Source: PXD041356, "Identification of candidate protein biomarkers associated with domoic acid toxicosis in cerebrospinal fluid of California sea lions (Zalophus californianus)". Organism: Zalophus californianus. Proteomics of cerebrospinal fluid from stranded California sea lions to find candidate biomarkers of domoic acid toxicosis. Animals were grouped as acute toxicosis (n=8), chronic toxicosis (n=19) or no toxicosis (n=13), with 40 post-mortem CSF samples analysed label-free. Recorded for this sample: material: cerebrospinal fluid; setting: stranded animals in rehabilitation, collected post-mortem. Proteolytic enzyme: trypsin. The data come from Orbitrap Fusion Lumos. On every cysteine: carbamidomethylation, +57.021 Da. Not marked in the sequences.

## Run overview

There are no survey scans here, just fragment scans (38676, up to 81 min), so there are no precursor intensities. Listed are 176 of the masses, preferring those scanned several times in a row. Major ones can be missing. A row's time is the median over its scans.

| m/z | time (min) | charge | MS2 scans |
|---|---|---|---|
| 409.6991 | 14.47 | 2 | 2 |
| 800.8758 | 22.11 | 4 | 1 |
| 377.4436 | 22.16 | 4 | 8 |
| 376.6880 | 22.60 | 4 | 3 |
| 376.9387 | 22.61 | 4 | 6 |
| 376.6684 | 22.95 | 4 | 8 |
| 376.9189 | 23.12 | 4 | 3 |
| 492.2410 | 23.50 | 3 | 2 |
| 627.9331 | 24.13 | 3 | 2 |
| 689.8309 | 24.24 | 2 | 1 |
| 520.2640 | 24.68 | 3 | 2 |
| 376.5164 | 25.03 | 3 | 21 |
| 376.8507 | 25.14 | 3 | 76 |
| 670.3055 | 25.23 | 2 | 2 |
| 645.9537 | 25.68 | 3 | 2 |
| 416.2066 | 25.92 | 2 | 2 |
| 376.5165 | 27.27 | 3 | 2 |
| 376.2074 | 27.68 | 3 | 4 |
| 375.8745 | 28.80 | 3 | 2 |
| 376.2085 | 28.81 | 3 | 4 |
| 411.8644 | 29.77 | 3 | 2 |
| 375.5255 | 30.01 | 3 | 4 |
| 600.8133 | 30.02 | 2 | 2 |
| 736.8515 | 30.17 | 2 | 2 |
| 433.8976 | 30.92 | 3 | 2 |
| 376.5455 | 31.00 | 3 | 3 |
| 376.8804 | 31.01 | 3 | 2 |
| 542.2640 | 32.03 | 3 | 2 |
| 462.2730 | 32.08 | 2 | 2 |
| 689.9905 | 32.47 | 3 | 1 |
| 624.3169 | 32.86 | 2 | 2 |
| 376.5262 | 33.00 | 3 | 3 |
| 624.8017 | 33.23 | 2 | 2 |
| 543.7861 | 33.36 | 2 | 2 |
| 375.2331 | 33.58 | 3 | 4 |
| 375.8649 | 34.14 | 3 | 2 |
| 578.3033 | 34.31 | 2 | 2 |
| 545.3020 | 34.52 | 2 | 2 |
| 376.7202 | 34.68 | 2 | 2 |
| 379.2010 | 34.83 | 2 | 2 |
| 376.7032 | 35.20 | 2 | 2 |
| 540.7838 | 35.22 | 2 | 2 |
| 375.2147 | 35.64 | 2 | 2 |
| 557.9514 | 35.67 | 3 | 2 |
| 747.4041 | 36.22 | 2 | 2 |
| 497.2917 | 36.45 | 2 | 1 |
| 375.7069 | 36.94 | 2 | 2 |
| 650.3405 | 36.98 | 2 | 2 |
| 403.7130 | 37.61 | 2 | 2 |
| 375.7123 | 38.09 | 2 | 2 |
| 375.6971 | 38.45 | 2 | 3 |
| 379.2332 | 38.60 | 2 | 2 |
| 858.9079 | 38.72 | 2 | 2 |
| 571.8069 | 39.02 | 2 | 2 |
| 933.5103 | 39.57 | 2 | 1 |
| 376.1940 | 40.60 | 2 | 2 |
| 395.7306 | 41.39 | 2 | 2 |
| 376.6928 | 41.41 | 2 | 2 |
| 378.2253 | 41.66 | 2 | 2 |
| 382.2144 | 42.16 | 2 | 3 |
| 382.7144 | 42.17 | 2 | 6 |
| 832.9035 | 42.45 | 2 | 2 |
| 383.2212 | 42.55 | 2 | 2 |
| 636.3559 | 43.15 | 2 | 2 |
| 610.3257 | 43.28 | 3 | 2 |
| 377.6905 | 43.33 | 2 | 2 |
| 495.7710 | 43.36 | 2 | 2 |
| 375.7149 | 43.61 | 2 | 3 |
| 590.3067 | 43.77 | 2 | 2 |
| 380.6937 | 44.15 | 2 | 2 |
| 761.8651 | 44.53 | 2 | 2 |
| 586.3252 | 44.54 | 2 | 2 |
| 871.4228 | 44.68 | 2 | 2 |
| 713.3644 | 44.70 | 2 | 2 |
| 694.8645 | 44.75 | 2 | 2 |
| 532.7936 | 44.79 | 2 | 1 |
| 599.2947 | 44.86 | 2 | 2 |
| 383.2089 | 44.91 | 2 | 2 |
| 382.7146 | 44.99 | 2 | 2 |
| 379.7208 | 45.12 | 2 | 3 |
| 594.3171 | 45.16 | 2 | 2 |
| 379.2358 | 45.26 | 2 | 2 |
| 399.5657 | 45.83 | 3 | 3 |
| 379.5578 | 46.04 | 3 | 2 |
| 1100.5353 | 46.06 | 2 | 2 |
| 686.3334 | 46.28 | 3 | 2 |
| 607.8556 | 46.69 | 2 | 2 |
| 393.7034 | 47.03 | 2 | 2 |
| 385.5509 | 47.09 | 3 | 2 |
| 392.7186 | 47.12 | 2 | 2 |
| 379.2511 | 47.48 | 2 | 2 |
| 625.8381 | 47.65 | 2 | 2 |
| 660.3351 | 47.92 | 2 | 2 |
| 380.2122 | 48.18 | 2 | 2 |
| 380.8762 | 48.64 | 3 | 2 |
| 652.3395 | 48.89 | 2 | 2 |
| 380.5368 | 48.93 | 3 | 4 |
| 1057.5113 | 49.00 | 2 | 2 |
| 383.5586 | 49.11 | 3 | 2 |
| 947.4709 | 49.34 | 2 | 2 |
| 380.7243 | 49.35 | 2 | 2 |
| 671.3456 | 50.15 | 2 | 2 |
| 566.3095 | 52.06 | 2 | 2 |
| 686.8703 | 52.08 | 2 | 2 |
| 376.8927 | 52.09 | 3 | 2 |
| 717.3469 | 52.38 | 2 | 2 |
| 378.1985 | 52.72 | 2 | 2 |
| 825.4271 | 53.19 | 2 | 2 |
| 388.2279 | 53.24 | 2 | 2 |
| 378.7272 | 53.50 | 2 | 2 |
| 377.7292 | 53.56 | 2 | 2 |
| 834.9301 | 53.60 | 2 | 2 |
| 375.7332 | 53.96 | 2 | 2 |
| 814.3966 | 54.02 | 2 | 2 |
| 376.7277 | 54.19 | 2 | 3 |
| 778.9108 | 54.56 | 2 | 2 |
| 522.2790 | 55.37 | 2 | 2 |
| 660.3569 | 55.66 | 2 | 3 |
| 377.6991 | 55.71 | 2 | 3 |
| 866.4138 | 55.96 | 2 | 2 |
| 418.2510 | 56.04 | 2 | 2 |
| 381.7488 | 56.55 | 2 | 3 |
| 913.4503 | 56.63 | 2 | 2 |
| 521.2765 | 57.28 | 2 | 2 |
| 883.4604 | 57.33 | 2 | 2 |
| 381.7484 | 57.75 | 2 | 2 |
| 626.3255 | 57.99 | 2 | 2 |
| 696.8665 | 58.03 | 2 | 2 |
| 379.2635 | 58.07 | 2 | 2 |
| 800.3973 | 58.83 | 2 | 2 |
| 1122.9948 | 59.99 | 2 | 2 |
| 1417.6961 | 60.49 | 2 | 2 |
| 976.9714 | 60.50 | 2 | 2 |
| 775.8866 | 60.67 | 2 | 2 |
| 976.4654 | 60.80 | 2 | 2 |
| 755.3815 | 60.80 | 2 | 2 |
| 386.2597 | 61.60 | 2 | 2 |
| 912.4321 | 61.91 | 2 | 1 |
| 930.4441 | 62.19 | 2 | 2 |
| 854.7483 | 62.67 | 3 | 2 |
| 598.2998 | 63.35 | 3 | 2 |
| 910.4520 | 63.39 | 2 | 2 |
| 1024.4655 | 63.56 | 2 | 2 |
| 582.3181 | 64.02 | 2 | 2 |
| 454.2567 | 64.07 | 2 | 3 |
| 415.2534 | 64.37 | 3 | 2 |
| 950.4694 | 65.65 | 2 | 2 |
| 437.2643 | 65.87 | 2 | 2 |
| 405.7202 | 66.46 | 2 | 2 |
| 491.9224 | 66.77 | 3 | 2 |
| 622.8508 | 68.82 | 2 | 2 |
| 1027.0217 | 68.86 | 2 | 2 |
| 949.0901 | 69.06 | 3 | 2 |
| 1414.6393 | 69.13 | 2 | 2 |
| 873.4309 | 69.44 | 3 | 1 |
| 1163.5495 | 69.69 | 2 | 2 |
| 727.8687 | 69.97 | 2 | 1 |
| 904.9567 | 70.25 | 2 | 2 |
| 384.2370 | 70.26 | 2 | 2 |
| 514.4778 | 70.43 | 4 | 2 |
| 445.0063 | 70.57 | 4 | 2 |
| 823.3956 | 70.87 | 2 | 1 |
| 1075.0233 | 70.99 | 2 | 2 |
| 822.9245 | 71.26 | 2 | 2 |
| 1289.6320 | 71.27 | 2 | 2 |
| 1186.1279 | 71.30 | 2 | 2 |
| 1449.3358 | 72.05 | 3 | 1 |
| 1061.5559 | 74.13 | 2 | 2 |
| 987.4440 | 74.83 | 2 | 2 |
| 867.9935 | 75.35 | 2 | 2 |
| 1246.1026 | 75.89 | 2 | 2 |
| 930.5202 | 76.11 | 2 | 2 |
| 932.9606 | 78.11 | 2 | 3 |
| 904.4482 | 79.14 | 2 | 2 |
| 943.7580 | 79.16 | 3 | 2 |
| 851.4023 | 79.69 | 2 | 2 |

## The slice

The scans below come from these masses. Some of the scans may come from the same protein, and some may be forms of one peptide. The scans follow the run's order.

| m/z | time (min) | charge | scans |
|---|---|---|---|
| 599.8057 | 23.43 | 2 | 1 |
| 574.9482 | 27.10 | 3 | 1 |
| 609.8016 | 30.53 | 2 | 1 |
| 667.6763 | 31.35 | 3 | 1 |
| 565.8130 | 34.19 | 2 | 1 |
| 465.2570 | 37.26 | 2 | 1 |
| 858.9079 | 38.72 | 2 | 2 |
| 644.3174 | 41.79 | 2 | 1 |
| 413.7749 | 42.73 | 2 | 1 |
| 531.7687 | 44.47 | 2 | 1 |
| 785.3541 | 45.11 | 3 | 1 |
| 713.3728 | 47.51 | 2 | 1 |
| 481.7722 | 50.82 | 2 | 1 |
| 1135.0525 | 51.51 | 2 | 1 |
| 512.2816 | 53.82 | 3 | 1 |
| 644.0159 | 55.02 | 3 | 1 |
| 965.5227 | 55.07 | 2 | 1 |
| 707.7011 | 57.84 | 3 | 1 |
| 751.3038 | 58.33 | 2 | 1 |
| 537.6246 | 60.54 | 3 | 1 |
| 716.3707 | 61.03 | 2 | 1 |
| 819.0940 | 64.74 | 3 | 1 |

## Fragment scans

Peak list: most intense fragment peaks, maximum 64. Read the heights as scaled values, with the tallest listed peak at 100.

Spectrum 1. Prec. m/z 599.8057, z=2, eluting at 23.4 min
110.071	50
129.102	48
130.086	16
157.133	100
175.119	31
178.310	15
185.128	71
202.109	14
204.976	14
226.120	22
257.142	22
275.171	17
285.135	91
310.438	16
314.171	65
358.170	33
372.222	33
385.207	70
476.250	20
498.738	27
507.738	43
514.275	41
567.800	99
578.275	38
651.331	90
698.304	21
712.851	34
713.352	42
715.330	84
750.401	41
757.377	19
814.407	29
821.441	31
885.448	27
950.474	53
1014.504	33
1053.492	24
Ion assignments:
- 157.133: a2
- 567.800: p-CH4SO^2
- 651.331: y6-CH4SO
- 715.330: y6
- 185.128: b2
- 385.207: b4
- 314.171: b3
- 950.474: y9-CH4SO
- 110.071: H immonium
- 507.738: y9^2
- 750.401: y7-CH4SO
- 514.275: y5-CH4SO
- 578.275: y5
- 358.170: y6^2
- 175.119: y1
- 821.441: y8-CH4SO
- 814.407: y7
- 498.738: y9-H2O^2
- 885.448: y8
- 698.304: y6-NH3
Top hit: AIEAVHNAAM[Oxidation]R (secure, 99%)
Protein: NCK-interacting protein with SH3 domain (NCKIPSD, A0A6J2CJM5)

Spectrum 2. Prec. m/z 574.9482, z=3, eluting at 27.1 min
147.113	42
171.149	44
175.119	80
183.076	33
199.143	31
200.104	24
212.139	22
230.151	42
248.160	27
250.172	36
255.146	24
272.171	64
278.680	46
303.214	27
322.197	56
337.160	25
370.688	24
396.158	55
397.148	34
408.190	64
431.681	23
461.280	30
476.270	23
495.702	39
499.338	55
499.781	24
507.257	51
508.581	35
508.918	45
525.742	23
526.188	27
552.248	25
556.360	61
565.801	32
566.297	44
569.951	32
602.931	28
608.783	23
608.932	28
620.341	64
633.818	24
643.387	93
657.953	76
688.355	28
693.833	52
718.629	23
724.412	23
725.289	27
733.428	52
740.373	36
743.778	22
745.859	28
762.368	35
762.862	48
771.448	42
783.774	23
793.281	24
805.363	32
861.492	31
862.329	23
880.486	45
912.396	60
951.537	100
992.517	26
Ion assignments:
- 620.341: y5
- 408.190: y3
- 733.428: y6
- 693.833: y12^2
- 507.257: y4
- 508.918: y13^3 M+1
- 147.113: y1
- 230.151: y2-H2O
- 495.702: b9^2
- 508.581: y13^3
- 762.368: y13^2
- 397.148: internal HGSD
- 183.076: b2-NH3
- 861.492: y7
- 248.160: y2
- 725.289: b7
- 337.160: b3
- 552.248: b10^2
- 499.781: y8^2
- 200.104: b2
- 431.681: b8^2
- 608.783: b11^2
- 862.329: b8
Top hit: AQHGSDEHQILVCTK (secure, 99%)
Protein: CST complex subunit TEN1 (TEN1, A0A6J2FLN1)

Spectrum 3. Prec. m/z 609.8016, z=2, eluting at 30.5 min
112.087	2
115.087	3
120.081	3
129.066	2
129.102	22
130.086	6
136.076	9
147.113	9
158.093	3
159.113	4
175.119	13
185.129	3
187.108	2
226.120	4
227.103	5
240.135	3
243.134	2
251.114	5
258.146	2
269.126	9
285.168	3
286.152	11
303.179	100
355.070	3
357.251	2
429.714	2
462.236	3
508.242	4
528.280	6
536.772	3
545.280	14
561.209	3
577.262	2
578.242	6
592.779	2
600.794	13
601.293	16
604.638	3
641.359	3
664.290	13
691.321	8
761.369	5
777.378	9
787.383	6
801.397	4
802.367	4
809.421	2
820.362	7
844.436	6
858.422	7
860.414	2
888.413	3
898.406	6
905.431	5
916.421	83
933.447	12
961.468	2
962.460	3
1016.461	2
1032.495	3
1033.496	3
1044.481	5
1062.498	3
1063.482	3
Ion assignments:
- 303.179: y2
- 916.421: b7
- 601.293: p-NH3^2
- 545.280: y8^2
- 600.794: p-H2O^2
- 175.119: y1
- 933.447: y7
- 286.152: b2
- 269.126: b2-NH3
- 691.321: y5
- 820.362: y6
- 528.280: b4
- 898.406: b7-H2O
- 578.242: y4
- 1044.481: b8
- 801.397: b6
- 641.359: b5
- 285.168: y2-H2O
- 561.209: y4-NH3
- 158.093: y1-NH3
- 243.134: internal LE
- 112.087: R-NH3 immonium
Top hit: ERLELCDQR (secure, 99%)
Protein: Cytochrome b-c1 complex subunit 6 (LOC113924949, A0A6J2DHQ7)
Looks chimeric with: LAQQISDEASR (2+, m/z 609.31): b2 185.129, y5 577.262, y6 664.290, y7 777.378, y8 905.431, y9 1033.496

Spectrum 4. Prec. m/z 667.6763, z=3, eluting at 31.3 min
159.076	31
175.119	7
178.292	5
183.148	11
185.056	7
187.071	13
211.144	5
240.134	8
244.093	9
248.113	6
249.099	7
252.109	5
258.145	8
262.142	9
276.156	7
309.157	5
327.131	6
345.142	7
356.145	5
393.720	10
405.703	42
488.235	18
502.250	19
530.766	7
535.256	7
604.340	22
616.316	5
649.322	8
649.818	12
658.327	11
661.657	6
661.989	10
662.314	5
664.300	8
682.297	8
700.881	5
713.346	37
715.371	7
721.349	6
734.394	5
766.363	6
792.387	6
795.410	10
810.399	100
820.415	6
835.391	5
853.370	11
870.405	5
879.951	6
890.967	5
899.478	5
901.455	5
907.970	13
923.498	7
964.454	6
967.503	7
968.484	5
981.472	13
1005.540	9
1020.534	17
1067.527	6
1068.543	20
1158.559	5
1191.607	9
Ion assignments:
- 810.399: y7
- 405.703: y7^2
- 713.346: y6
- 159.076: a2
- 502.250: y4
- 1020.534: y9
- 981.472: b10
- 907.970: y17^2
- 187.071: b2
- 183.148: internal PL-CO
- 853.370: b9
- 661.989: p-NH3^3
- 1191.607: b12
- 244.093: b3
- 258.145: y2-H2O
- 345.142: b4
- 276.156: y2
- 715.371: y13^2
- 923.498: y8
- 530.766: b11-H2O^2
- 792.387: y7-H2O
- 327.131: b4-H2O
- 964.454: b10-NH3
- 820.415: y15-NH3^2
- 309.157: internal PPN
- 252.109: internal NH
- 356.145: internal PEE
- 211.144: internal PL
Top hit: DAGTLNHGSKPLPPNPEEK (secure, 99%)
Protein: non-specific serine/threonine protein kinase (PAK1, A0A6J2C1G9)

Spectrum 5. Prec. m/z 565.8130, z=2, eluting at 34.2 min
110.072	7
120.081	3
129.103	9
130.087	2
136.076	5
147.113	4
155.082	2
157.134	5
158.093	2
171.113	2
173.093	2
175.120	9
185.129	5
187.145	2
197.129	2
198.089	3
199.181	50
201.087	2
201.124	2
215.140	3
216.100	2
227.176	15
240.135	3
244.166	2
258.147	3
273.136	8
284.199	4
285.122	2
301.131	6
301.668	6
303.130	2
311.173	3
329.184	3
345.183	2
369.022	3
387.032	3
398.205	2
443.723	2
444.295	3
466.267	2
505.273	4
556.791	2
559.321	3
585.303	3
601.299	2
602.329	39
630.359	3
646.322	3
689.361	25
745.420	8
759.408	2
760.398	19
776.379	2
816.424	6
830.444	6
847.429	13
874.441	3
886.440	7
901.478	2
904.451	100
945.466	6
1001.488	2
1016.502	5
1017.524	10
Ion assignments:
- 904.451: y10
- 199.181: a2
- 602.329: y6
- 689.361: y7
- 760.398: y8
- 227.176: b2
- 847.429: y9
- 175.120: y1
- 886.440: y10-H2O
- 301.668: y6^2
- 284.199: b3
- 505.273: y5
- 585.303: y6-NH3
- 198.089: internal GSA-H2O
- 240.135: internal LGS-H2O
- 258.147: internal LGS
- 329.184: internal LGSA
- 155.082: internal PG
- 171.113: internal LG
- 345.183: y7^2
- 443.723: y10-H2O^2
- 303.130: internal GSAS
- 216.100: internal GSA
- 158.093: y1-NH3
Top hit: LLGSASPGSSVR (secure, 99%)
Protein: Peripherin isoform X1 (PRPH, A0A6J2CZ21)

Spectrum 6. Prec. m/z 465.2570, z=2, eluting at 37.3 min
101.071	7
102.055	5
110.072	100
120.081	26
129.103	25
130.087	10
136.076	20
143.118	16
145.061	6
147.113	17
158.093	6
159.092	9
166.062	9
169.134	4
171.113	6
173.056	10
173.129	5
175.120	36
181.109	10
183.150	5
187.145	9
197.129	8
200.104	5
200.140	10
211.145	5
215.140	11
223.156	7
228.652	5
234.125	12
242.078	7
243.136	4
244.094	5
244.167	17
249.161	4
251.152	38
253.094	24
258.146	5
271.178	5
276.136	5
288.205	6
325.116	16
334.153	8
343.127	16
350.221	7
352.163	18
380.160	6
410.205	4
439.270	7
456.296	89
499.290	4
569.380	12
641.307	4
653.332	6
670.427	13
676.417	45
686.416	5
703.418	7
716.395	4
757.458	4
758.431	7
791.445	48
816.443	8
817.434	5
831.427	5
Ion assignments:
- 456.296: y4
- 175.120: y1
- 343.127: b4-H2O
- 670.427: y6
- 569.380: y5
- 173.056: b2
- 439.270: y4-NH3
- 242.078: b3-H2O
- 158.093: y1-NH3
- 145.061: a2
- 228.652: y4^2
- 757.458: y7
Top hit: DGSTIPIAR (secure, 98%)
Protein: Beta-Ala-His dipeptidase isoform X1 (CNDP1, A0A6J2BP90)

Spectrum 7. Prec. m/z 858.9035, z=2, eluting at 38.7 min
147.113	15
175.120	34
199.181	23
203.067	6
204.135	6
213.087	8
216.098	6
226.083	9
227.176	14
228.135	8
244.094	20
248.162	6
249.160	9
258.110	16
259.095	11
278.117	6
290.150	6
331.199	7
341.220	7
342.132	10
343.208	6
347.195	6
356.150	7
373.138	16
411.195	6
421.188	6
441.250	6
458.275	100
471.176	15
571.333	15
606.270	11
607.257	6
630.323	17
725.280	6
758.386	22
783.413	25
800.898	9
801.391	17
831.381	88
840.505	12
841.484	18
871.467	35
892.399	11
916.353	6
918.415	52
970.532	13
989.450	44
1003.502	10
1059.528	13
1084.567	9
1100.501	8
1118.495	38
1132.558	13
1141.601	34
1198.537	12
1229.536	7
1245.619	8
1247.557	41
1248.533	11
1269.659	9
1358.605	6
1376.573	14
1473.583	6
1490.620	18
Ion assignments:
- 831.381: y7
- 918.415: y8
- 989.450: y9
- 1118.495: y10
- 175.120: y1
- 199.181: a2
- 1490.620: y13
- 373.138: internal NEE
- 1376.573: y12
- 227.176: b2
- 606.270: y5
- 341.220: b3
- 1229.536: y11-H2O
- 421.188: y3
- 290.150: y2
Top hit: ILNEEEASPQGQMDR (secure, 99%)
Protein: NCK-interacting protein with SH3 domain (NCKIPSD, A0A6J2CJM5)
Looks chimeric with: SDSGTQGNVLQGDPSVR (2+, m/z 858.91): b2 203.067, y4 458.275, y6 630.323, y7 758.386, y8 871.467, y9 970.532, y11 1141.601, y12 1269.659

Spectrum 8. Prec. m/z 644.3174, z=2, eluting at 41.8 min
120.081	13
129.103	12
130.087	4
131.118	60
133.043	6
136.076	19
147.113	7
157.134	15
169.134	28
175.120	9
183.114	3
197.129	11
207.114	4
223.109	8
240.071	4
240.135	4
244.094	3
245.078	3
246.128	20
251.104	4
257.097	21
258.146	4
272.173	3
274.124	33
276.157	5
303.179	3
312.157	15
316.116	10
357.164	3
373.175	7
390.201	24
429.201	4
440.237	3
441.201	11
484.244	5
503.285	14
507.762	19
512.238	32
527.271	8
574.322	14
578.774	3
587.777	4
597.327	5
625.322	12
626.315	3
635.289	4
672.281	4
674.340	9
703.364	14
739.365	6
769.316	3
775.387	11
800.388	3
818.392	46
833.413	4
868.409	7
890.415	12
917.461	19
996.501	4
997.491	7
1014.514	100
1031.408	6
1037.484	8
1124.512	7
Ion assignments:
- 1014.514: y9
- 818.392: y7
- 274.124: b2
- 512.238: internal PVDEA
- 169.134: internal PV-CO
- 390.201: y3
- 246.128: a2
- 917.461: y8
- 507.762: y9^2
- 312.157: internal PVD
- 574.322: y5
- 503.285: y4
- 703.364: y6
- 129.103: y1-H2O
- 625.322: internal PVDEAI
- 197.129: internal PV
- 441.201: internal PVDE
- 316.116: internal DEA
- 997.491: y9-NH3
- 373.175: y3-NH3
- 147.113: y1
- 133.043: C(cam) immonium
- 276.157: y2
- 258.146: y2-H2O
- 587.777: y10^2
- 130.087: y1-NH3
- 429.201: internal DEAI
- 996.501: y9-H2O
- 244.094: internal NE
- 245.078: internal DE
- 578.774: y10-H2O^2
- 800.388: y7-H2O
Top hit: LCPVDEAINEK (secure, 99%)
Protein: Resistin (RETN, A0A6J2CD60)

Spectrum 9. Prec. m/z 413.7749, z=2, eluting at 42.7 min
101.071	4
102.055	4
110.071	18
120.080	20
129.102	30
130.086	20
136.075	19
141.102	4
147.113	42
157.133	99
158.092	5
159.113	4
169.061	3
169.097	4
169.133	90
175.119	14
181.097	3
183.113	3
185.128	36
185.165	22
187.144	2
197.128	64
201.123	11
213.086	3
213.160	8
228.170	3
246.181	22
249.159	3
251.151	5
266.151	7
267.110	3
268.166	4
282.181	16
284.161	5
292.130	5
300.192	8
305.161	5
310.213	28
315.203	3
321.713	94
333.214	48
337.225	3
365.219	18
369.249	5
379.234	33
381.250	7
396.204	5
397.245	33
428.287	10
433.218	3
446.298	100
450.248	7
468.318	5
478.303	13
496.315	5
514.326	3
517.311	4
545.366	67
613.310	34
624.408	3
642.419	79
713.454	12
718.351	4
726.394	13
Ion assignments:
- 446.298: y4
- 157.133: a2
- 321.713: y6^2
- 169.133: internal PV-CO
- 642.419: y6
- 545.366: y5
- 197.128: internal PV
- 333.214: y3
- 147.113: y1
- 185.128: b2
- 397.245: internal PVLS
- 129.102: y1-H2O
- 310.213: internal PVL
- 246.181: y2
- 185.165: internal VL-CO
- 130.086: y1-NH3
- 282.181: b3
- 713.454: y7
- 201.123: internal LS
- 428.287: y4-H2O
- 213.160: internal VL
- 300.192: internal VLS
- 381.250: b4
- 496.315: internal PVLSV
- 141.102: internal AP-CO
- 169.097: internal AP
- 268.166: internal APV
- 228.170: y2-H2O
- 624.408: y6-H2O
- 315.203: y3-H2O
- 183.113: internal LS-H2O
Top hit: LAPVLSVK (secure, 99%)
Protein: Transaldolase (TALDO1, A0A6J2BT66)

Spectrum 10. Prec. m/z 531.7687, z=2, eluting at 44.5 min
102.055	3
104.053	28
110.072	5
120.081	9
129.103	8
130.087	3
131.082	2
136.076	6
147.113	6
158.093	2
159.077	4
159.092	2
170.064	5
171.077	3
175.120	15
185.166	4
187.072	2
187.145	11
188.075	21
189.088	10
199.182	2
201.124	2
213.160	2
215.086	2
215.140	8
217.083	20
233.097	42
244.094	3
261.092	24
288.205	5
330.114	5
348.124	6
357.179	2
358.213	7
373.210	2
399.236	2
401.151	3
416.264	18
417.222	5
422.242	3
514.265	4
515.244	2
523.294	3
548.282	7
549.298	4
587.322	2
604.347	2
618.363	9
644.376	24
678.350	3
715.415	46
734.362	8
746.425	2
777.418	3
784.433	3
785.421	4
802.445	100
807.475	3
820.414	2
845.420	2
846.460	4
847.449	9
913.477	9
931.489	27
Ion assignments:
- 802.445: y7
- 715.415: y6
- 233.097: a2
- 104.053: M immonium
- 931.489: y8
- 261.092: b2
- 644.376: y5
- 217.083: internal ES
- 416.264: y3
- 175.120: y1
- 189.088: internal ES-CO
- 913.477: y8-H2O
- 358.213: y6^2
- 348.124: b3
- 330.114: b3-H2O
- 288.205: y2
- 159.077: internal SA
- 785.421: y7-NH3
- 514.265: y4-NH3
- 102.055: E immonium
- 784.433: y7-H2O
- 401.151: b4-H2O
- 244.094: internal DQ
- 158.093: y1-NH3
- 131.082: internal SA-CO
- 357.179: internal LDQ
- 399.236: y3-NH3
Top hit: MESALDQLR (secure, 99%)
Protein: Transaldolase (TALDO1, A0A6J2BT66)

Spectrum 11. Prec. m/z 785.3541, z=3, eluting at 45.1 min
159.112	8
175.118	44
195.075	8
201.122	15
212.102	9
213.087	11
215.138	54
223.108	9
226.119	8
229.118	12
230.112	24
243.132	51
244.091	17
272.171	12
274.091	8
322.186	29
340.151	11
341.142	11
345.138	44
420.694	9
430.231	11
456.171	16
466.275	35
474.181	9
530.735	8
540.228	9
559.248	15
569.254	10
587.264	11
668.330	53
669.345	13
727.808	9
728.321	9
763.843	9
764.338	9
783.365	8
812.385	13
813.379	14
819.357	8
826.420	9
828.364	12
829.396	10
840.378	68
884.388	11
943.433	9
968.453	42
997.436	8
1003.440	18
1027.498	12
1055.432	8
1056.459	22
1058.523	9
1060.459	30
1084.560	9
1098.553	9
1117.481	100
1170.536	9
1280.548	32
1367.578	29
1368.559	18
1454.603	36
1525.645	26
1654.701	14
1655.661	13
Ion assignments:
- 1117.481: y10
- 840.378: y7
- 215.138: a2
- 668.330: y5
- 243.132: b2
- 175.118: y1
- 345.138: internal TQD
- 1454.603: y13
- 466.275: y3
- 1280.548: y11
- 1060.459: y9
- 1367.578: y12
- 1525.645: y14
- 230.112: internal TQ
- 1056.459: y19^2
- 1003.440: y8
- 244.091: internal QD
- 201.122: internal DI-CO
- 559.248: y10^2
- 1654.701: y15
- 229.118: internal DI
- 587.264: b5
- 884.388: y16^2
- 829.396: b7
- 569.254: b5-H2O
- 474.181: internal ETQD
- 420.694: y7^2
- 212.102: internal TQ-H2O
- 727.808: y13^2
- 530.735: y9^2
- 783.365: y6
Top hit: IETQDIEASSYGGYGDSDYKR (secure, 99%)
Protein: Complement C5 (C5, A0A6J2EZS2)

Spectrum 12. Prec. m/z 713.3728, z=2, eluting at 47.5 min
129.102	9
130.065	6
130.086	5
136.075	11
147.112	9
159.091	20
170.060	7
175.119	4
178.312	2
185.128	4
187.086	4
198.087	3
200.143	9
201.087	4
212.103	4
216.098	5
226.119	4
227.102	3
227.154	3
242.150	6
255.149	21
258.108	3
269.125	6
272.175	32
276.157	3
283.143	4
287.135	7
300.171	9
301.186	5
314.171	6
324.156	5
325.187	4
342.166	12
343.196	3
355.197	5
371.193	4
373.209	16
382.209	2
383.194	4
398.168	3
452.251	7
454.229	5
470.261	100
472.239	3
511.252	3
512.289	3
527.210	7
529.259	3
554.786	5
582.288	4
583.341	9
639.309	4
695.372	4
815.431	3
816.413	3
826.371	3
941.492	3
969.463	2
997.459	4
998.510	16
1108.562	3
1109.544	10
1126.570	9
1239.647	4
Ion assignments: none
Top hit: unassigned

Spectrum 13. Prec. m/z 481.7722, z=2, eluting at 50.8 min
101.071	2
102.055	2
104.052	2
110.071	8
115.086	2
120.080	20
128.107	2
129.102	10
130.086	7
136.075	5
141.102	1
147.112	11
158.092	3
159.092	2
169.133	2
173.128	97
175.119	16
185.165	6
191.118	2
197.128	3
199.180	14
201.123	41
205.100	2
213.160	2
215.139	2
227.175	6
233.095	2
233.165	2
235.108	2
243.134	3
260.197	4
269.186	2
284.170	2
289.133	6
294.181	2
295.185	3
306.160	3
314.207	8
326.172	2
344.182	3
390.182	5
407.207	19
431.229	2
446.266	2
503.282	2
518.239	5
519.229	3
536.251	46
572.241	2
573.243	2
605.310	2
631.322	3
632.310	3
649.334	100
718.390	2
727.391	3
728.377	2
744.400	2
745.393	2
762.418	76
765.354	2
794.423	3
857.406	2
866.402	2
Ion assignments:
- 649.334: y5
- 173.128: a2
- 762.418: y6
- 536.251: y4
- 201.123: b2
- 407.207: y3
- 175.119: y1
- 199.180: internal LI-CO
- 314.207: b3
- 227.175: internal LI
- 289.133: y2-NH3
- 518.239: y4-H2O
- 390.182: y3-NH3
- 632.310: y5-NH3
- 158.092: y1-NH3
- 243.134: internal LE
- 306.160: y2
- 344.182: internal LET
- 631.322: y5-H2O
- 102.055: E immonium
- 745.393: y6-NH3
- 233.095: internal TM
- 104.052: M immonium
- 205.100: internal TM-CO
- 215.139: internal LE-CO
- 326.172: internal LET-H2O
Top hit: SLILETMR (secure, 99%)
Protein: Resistin (RETN, A0A6J2CD60)

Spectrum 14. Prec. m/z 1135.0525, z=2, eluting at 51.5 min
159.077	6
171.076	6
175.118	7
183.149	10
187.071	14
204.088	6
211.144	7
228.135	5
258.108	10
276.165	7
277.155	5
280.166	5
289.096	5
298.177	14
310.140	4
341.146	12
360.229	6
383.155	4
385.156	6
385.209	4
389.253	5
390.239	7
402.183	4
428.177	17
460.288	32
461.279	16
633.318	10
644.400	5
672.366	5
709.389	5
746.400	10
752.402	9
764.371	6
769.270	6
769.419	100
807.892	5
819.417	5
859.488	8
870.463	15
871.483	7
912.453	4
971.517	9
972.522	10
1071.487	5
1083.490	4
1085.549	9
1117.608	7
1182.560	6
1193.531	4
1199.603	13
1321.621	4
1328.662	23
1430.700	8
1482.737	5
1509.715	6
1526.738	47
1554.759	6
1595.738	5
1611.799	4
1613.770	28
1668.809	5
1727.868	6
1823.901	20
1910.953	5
Ion assignments:
- 769.419: y7
- 1526.738: y14
- 460.288: y4
- 1613.770: y15
- 1328.662: y12
- 1823.901: y17
- 428.177: b5-H2O
- 870.463: y8
- 187.071: b2
- 298.177: internal SPI
- 1199.603: y11
- 341.146: b4-H2O
- 258.108: b3
- 972.522: y9 M+1
- 183.149: internal PI-CO
- 752.402: y7-NH3
- 971.517: y9
- 1085.549: y10
- 276.165: y2
- 175.118: y1
- 211.144: internal PI
- 1509.715: y14-NH3
- 1182.560: y11-NH3
- 159.077: a2
- 672.366: y6
- 389.253: y3
- 280.166: internal SPI-H2O
- 1910.953: y18
- 1595.738: y15-H2O
- 385.209: internal SPIS
- 310.140: internal PPD
- 912.453: y17^2
Top hit: DAATSPISPTENNTTPPDALTR (secure, 99%)
Protein: non-specific serine/threonine protein kinase (PAK1, A0A6J2C1G9)

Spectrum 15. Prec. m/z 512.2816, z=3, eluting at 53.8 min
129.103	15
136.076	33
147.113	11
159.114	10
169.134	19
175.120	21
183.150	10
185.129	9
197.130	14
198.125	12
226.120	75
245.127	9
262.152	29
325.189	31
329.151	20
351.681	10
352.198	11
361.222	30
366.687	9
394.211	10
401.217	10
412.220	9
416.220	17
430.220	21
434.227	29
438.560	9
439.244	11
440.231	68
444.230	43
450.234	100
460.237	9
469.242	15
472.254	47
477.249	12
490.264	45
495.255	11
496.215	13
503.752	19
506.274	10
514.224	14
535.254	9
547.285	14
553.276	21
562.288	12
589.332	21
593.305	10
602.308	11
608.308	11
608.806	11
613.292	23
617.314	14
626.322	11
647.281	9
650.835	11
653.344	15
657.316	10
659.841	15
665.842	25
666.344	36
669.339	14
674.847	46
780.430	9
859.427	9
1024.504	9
Ion assignments: none
Top hit: no peptide assigned

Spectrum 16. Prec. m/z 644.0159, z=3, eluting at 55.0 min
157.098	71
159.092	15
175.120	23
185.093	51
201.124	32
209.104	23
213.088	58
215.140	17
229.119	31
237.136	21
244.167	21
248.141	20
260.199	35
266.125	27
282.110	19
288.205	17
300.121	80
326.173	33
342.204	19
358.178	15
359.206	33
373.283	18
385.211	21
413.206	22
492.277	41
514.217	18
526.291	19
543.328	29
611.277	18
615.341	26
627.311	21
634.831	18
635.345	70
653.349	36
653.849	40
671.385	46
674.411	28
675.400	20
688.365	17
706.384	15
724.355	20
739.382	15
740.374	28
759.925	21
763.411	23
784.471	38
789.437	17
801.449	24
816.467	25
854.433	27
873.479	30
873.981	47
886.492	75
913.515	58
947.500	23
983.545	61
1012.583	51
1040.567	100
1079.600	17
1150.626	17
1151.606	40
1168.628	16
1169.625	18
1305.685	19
Ion assignments:
- 1040.567: y10
- 300.121: b3
- 886.492: y8
- 157.098: a2
- 983.545: y9
- 213.088: internal PD
- 185.093: b2
- 873.981: y16^2 M+1
- 492.277: y9^2
- 653.849: y12^2 M+1
- 1151.606: y11-NH3
- 653.349: y12^2
- 260.199: y2
- 326.173: internal PDL
- 201.124: internal DL-CO
- 229.119: internal DL
- 873.479: y16^2
- 674.411: y6
- 266.125: internal HQ
- 947.500: b9
- 413.206: b4
- 385.211: a4
- 237.136: internal VH
- 342.204: internal DLL
- 1305.685: y12
- 526.291: b5
- 282.110: b3-H2O
- 373.283: y3
- 514.217: internal PDTAE
- 1169.625: y11 M+1
- 789.437: y7
- 1150.626: y11-H2O
- 1168.628: y11
Top hit: SPDLLVHQGPPDTAEIIK (secure, 99%)
Protein: 28S ribosomal protein S36, mitochondrial (MRPS36, A0A6J2FJD9)

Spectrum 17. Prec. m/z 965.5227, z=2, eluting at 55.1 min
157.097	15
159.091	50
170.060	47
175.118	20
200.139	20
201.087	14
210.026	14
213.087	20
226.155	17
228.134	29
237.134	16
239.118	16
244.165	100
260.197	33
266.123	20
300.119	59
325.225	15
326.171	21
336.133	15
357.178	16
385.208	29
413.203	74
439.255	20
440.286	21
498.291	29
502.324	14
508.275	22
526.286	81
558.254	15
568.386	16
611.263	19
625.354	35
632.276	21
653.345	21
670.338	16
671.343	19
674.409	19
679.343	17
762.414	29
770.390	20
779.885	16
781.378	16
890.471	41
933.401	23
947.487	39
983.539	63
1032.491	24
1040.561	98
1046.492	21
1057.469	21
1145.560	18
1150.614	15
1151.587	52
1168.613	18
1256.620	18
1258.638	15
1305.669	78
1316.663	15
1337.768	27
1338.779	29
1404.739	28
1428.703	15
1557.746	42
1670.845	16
The same neutral mass as scan 16, in a different charge state and at about the same time. Recurring here: scan 16's b9, y2, y6, y9, y10, y11, y12 and y12^2.
Ion assignments:
- 1040.561: y10
- 526.286: b5
- 1305.669: y12
- 413.203: b4
- 983.539: y9
- 300.119: b3
- 1151.587: y11-NH3
- 1557.746: b15
- 890.471: b8
- 947.487: b9
- 625.354: b6
- 260.197: y2
- 762.414: b7
- 385.208: a4
- 498.291: a5
- 1404.739: y13
- 508.275: b5-H2O
- 653.345: y12^2
- 326.171: internal PDL
- 266.123: internal HQ
- 770.390: b15-H2O^2
- 439.255: internal PDLL
- 213.087: internal PD
- 611.263: internal PPDTAE
- 674.409: y6
- 1256.620: b12
- 1168.613: y11
- 679.343: b13^2
- 670.338: b13-H2O^2
- 237.134: internal VH
- 1670.845: b16
- 1150.614: y11-H2O
- 157.097: a2
- 1428.703: b14
- 201.087: internal AE
- 502.324: y4
Top hit: SPDLLVHQGPPDTAEIIK (secure, 99%)
Protein: 28S ribosomal protein S36, mitochondrial (MRPS36, A0A6J2FJD9)

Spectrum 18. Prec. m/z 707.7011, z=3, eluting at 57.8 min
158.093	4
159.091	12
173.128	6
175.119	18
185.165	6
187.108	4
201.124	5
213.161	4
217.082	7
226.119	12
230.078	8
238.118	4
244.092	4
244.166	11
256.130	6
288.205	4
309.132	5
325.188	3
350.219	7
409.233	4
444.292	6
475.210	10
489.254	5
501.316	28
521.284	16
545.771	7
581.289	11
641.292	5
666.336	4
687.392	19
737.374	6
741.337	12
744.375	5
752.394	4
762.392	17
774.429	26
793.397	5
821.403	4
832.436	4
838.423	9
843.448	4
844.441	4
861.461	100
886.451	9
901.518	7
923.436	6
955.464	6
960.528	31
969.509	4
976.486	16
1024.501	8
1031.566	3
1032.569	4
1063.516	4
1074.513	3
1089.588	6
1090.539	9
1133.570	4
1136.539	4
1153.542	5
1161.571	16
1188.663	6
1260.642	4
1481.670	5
Ion assignments:
- 861.461: b9
- 960.528: y9
- 501.316: y5
- 774.429: y7
- 687.392: y6
- 175.119: y1
- 762.392: b8
- 1161.571: b12
- 521.284: b5
- 976.486: b10
- 159.091: W immonium
- 581.289: b12^2
- 886.451: y18^2
- 1090.539: b11
- 230.078: internal DN
- 350.219: b3
- 545.771: b11^2
- 444.292: y4
- 185.165: a2
- 309.132: internal HGN
- 744.375: b8-H2O
- 843.448: b9-H2O
- 187.108: internal VS
- 1260.642: b13
- 288.205: y2
- 844.441: b9-NH3
- 1032.569: y10 M+1
- 752.394: y15^2
- 213.161: b2
- 158.093: y1-NH3
- 1133.570: a12
- 1031.566: y10
Top hit: VIHGNPSGVDNAVSSWGGVLR (secure, 99%)
Protein: Mevalonate kinase (MVK, A0A6J2BRY2)

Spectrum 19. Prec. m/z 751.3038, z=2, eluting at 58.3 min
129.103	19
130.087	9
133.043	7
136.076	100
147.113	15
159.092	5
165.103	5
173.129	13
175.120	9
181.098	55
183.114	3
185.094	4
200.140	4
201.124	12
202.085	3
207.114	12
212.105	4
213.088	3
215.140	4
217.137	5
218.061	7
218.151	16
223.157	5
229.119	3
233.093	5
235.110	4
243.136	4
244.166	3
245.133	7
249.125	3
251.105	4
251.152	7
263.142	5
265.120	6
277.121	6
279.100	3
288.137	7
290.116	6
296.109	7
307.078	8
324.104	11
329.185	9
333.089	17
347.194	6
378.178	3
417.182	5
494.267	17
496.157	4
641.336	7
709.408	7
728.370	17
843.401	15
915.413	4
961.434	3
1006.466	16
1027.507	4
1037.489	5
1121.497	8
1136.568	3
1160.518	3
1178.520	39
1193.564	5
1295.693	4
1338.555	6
Ion assignments:
- 136.076: Y immonium
- 1178.520: y10
- 129.103: y1-H2O
- 728.370: y6
- 333.089: internal CGD
- 494.267: y4
- 1006.466: y8
- 218.151: y2
- 843.401: y7
- 147.113: y1
- 201.124: y2-NH3
- 207.114: internal SF-CO
- 324.104: b2
- 130.087: y1-NH3
- 329.185: y3-H2O
- 1121.497: y9
- 133.043: C(cam) immonium
- 296.109: a2
- 641.336: y5
- 218.061: internal CG
- 1338.555: y11
- 347.194: y3
- 277.121: internal FE
- 496.157: b4
- 251.105: internal DY-CO
- 235.110: internal SF
- 200.140: y2-H2O
- 1160.518: y10-H2O
- 279.100: internal DY
- 249.125: internal FE-CO
Top hit: YCGDYDSFFEAK (secure, 99%)
Protein: SH3 domain-binding glutamic acid-rich-like protein 2 (SH3BGRL2, A0A6J2DYS5)

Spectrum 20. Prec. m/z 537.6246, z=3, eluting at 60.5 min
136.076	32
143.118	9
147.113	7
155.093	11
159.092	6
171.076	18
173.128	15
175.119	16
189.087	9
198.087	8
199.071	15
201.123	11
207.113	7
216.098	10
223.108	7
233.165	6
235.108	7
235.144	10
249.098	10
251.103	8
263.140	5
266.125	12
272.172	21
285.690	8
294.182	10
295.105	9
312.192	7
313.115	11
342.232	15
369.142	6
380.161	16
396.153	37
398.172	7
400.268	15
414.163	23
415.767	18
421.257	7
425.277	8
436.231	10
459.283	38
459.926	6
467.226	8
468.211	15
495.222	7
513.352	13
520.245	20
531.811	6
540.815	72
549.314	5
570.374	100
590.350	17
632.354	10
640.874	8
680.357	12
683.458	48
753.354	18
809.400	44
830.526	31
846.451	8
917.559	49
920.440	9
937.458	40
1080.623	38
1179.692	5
Ion assignments:
- 570.374: y5
- 540.815: y9^2
- 917.559: y8
- 683.458: y6
- 459.283: y8^2
- 1080.623: y9
- 136.076: Y immonium
- 830.526: y7
- 414.163: b4-H2O
- 272.172: y2
- 415.767: y7^2
- 590.350: y10^2
- 175.119: y1
- 380.161: internal YSF-H2O
- 400.268: y3
- 173.128: internal TV-CO
- 199.071: b2-H2O
- 342.232: y6^2
- 513.352: y4
- 201.123: internal TV
- 313.115: b3-H2O
- 632.354: y11-NH3^2
- 216.098: internal NT
- 235.144: internal VY-CO
- 189.087: a2
- 251.103: internal YS
- 640.874: y11^2
- 285.690: y5^2
- 198.087: internal NT-H2O
- 207.113: internal SF-CO
- 223.108: internal YS-CO
- 398.172: internal YSF
- 235.108: internal SF
- 531.811: y9-H2O^2
- 1179.692: y10
- 263.140: internal VY
Top hit: ESNTVYSFLGLKPR (secure, 99%)
Protein: SH3 domain-binding glutamic acid-rich-like protein 2 (SH3BGRL2, A0A6J2DYS5)

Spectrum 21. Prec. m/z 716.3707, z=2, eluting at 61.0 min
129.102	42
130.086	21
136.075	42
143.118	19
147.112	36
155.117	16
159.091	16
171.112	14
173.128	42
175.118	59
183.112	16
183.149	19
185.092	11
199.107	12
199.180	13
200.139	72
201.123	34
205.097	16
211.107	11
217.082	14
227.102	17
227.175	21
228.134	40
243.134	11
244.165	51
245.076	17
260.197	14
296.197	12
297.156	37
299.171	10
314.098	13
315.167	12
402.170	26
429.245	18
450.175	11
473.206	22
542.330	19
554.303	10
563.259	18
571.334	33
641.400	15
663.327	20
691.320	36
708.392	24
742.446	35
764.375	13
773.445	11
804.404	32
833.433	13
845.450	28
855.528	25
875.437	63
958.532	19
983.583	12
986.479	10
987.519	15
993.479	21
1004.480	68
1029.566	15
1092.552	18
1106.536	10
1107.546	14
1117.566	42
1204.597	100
Ion assignments:
- 1204.597: y10
- 200.139: a2
- 1004.480: y8
- 875.437: y7
- 175.118: y1
- 1117.566: y9
- 228.134: b2
- 297.156: b3-H2O
- 691.320: y5
- 804.404: y6
- 563.259: y4
- 315.167: b3
- 450.175: y3
- 211.107: b2-NH3
- 986.479: y8-H2O
Top hit: NLSLEAIQLCDR (secure, 99%)
Protein: Phytanoyl-CoA hydroxylase-interacting protein-like isoform X1 (PHYHIPL, A0A6J2DCG5)

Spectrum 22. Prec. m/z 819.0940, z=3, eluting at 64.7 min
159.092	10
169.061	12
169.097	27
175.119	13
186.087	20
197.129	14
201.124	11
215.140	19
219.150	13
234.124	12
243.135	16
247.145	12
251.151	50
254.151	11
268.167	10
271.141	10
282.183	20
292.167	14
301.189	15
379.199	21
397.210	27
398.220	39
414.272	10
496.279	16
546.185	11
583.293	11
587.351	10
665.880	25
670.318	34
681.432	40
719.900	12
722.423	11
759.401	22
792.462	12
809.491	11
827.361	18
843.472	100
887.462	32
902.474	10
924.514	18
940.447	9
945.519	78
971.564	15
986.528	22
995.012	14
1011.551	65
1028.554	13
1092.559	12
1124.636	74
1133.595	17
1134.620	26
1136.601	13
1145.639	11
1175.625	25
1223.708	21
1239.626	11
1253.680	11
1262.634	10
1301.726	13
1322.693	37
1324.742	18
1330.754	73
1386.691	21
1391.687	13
Ion assignments:
- 843.472: y8
- 1330.754: y12
- 665.880: y12^2
- 186.087: b2
- 282.183: internal PAL
- 971.564: y9
- 995.012: y17^2
- 175.119: y1
- 169.061: b2-NH3
- 722.423: y13^2
- 583.293: internal PALWD
- 546.185: internal WDED
- 159.092: W immonium
Top hit: GQPALWDEDIPVYKPGTLATQR (probable, 90%)
Protein: Choline dehydrogenase (CHDH, A0A6J2C8B8)
Looks chimeric with: ELATVLSDQPGLLGPK (2+, m/z 819.46): b2 243.135, y3 301.189, y4 414.272, y7 681.432, y8 809.491, y9 924.514, y10 1011.551, y11 1124.636, y12 1223.708

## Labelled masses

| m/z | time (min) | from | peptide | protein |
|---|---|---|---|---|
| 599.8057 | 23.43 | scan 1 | AIEAVHNAAM[Oxidation]R | NCKIPSD |
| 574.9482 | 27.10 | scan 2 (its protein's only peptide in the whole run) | AQHGSDEHQILVCTK | TEN1 (rests on one peptide) |
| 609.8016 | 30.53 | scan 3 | ERLELCDQR | Cytochrome b-c1 complex subunit 6 (A0A6J2DHQ7) |
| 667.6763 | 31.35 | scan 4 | DAGTLNHGSKPLPPNPEEK | PAK1 |
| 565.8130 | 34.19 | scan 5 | LLGSASPGSSVR | PRPH |
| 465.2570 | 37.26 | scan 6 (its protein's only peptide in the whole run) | DGSTIPIAR | CNDP1 (rests on one peptide) |
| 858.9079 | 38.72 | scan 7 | ILNEEEASPQGQMDR | NCKIPSD |
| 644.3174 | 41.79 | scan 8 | LCPVDEAINEK | RETN |
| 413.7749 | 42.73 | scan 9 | LAPVLSVK | TALDO1 |
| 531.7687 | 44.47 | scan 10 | MESALDQLR | TALDO1 |
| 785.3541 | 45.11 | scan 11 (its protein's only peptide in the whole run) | IETQDIEASSYGGYGDSDYKR | Complement C5 (A0A6J2EZS2) (rests on one peptide) |
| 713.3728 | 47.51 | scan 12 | unknown | - |
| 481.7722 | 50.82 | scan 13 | SLILETMR | RETN |
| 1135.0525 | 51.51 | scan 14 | DAATSPISPTENNTTPPDALTR | PAK1 |
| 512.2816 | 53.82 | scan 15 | unknown | - |
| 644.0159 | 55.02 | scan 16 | SPDLLVHQGPPDTAEIIK | MRPS36 |
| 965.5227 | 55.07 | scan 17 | SPDLLVHQGPPDTAEIIK | MRPS36 |
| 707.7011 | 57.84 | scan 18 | VIHGNPSGVDNAVSSWGGVLR | MVK |
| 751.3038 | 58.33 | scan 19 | YCGDYDSFFEAK | SH3BGRL2 |
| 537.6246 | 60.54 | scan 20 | ESNTVYSFLGLKPR | SH3BGRL2 |
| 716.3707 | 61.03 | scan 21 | NLSLEAIQLCDR | PHYHIPL |
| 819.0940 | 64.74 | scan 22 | GQPALWDEDIPVYKPGTLATQR | CHDH |

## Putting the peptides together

- Scans 1 and 7: 2 peptides of NCK-interacting protein with SH3 domain (NCKIPSD, A0A6J2CJM5). These scans cover residues 165-175 and 777-791 of its 809 residues.
- Scans 4 and 14: 2 peptides of non-specific serine/threonine protein kinase (PAK1, A0A6J2C1G9). These scans cover residues 30-48 and 215-236 of its 544 residues.
- Scans 8 and 13: 2 peptides of Resistin (RETN, A0A6J2CD60). These scans cover residues 21-31 and 38-45 of its 110 residues.
- Scans 9 and 10: 2 peptides of Transaldolase (TALDO1, A0A6J2BT66). These scans cover residues 11-19 and 270-277 of its 337 residues.
- Scans 19 and 20: 2 peptides of SH3 domain-binding glutamic acid-rich-like protein 2 (SH3BGRL2, A0A6J2DYS5). These scans cover residues 198-223 of its 230 residues.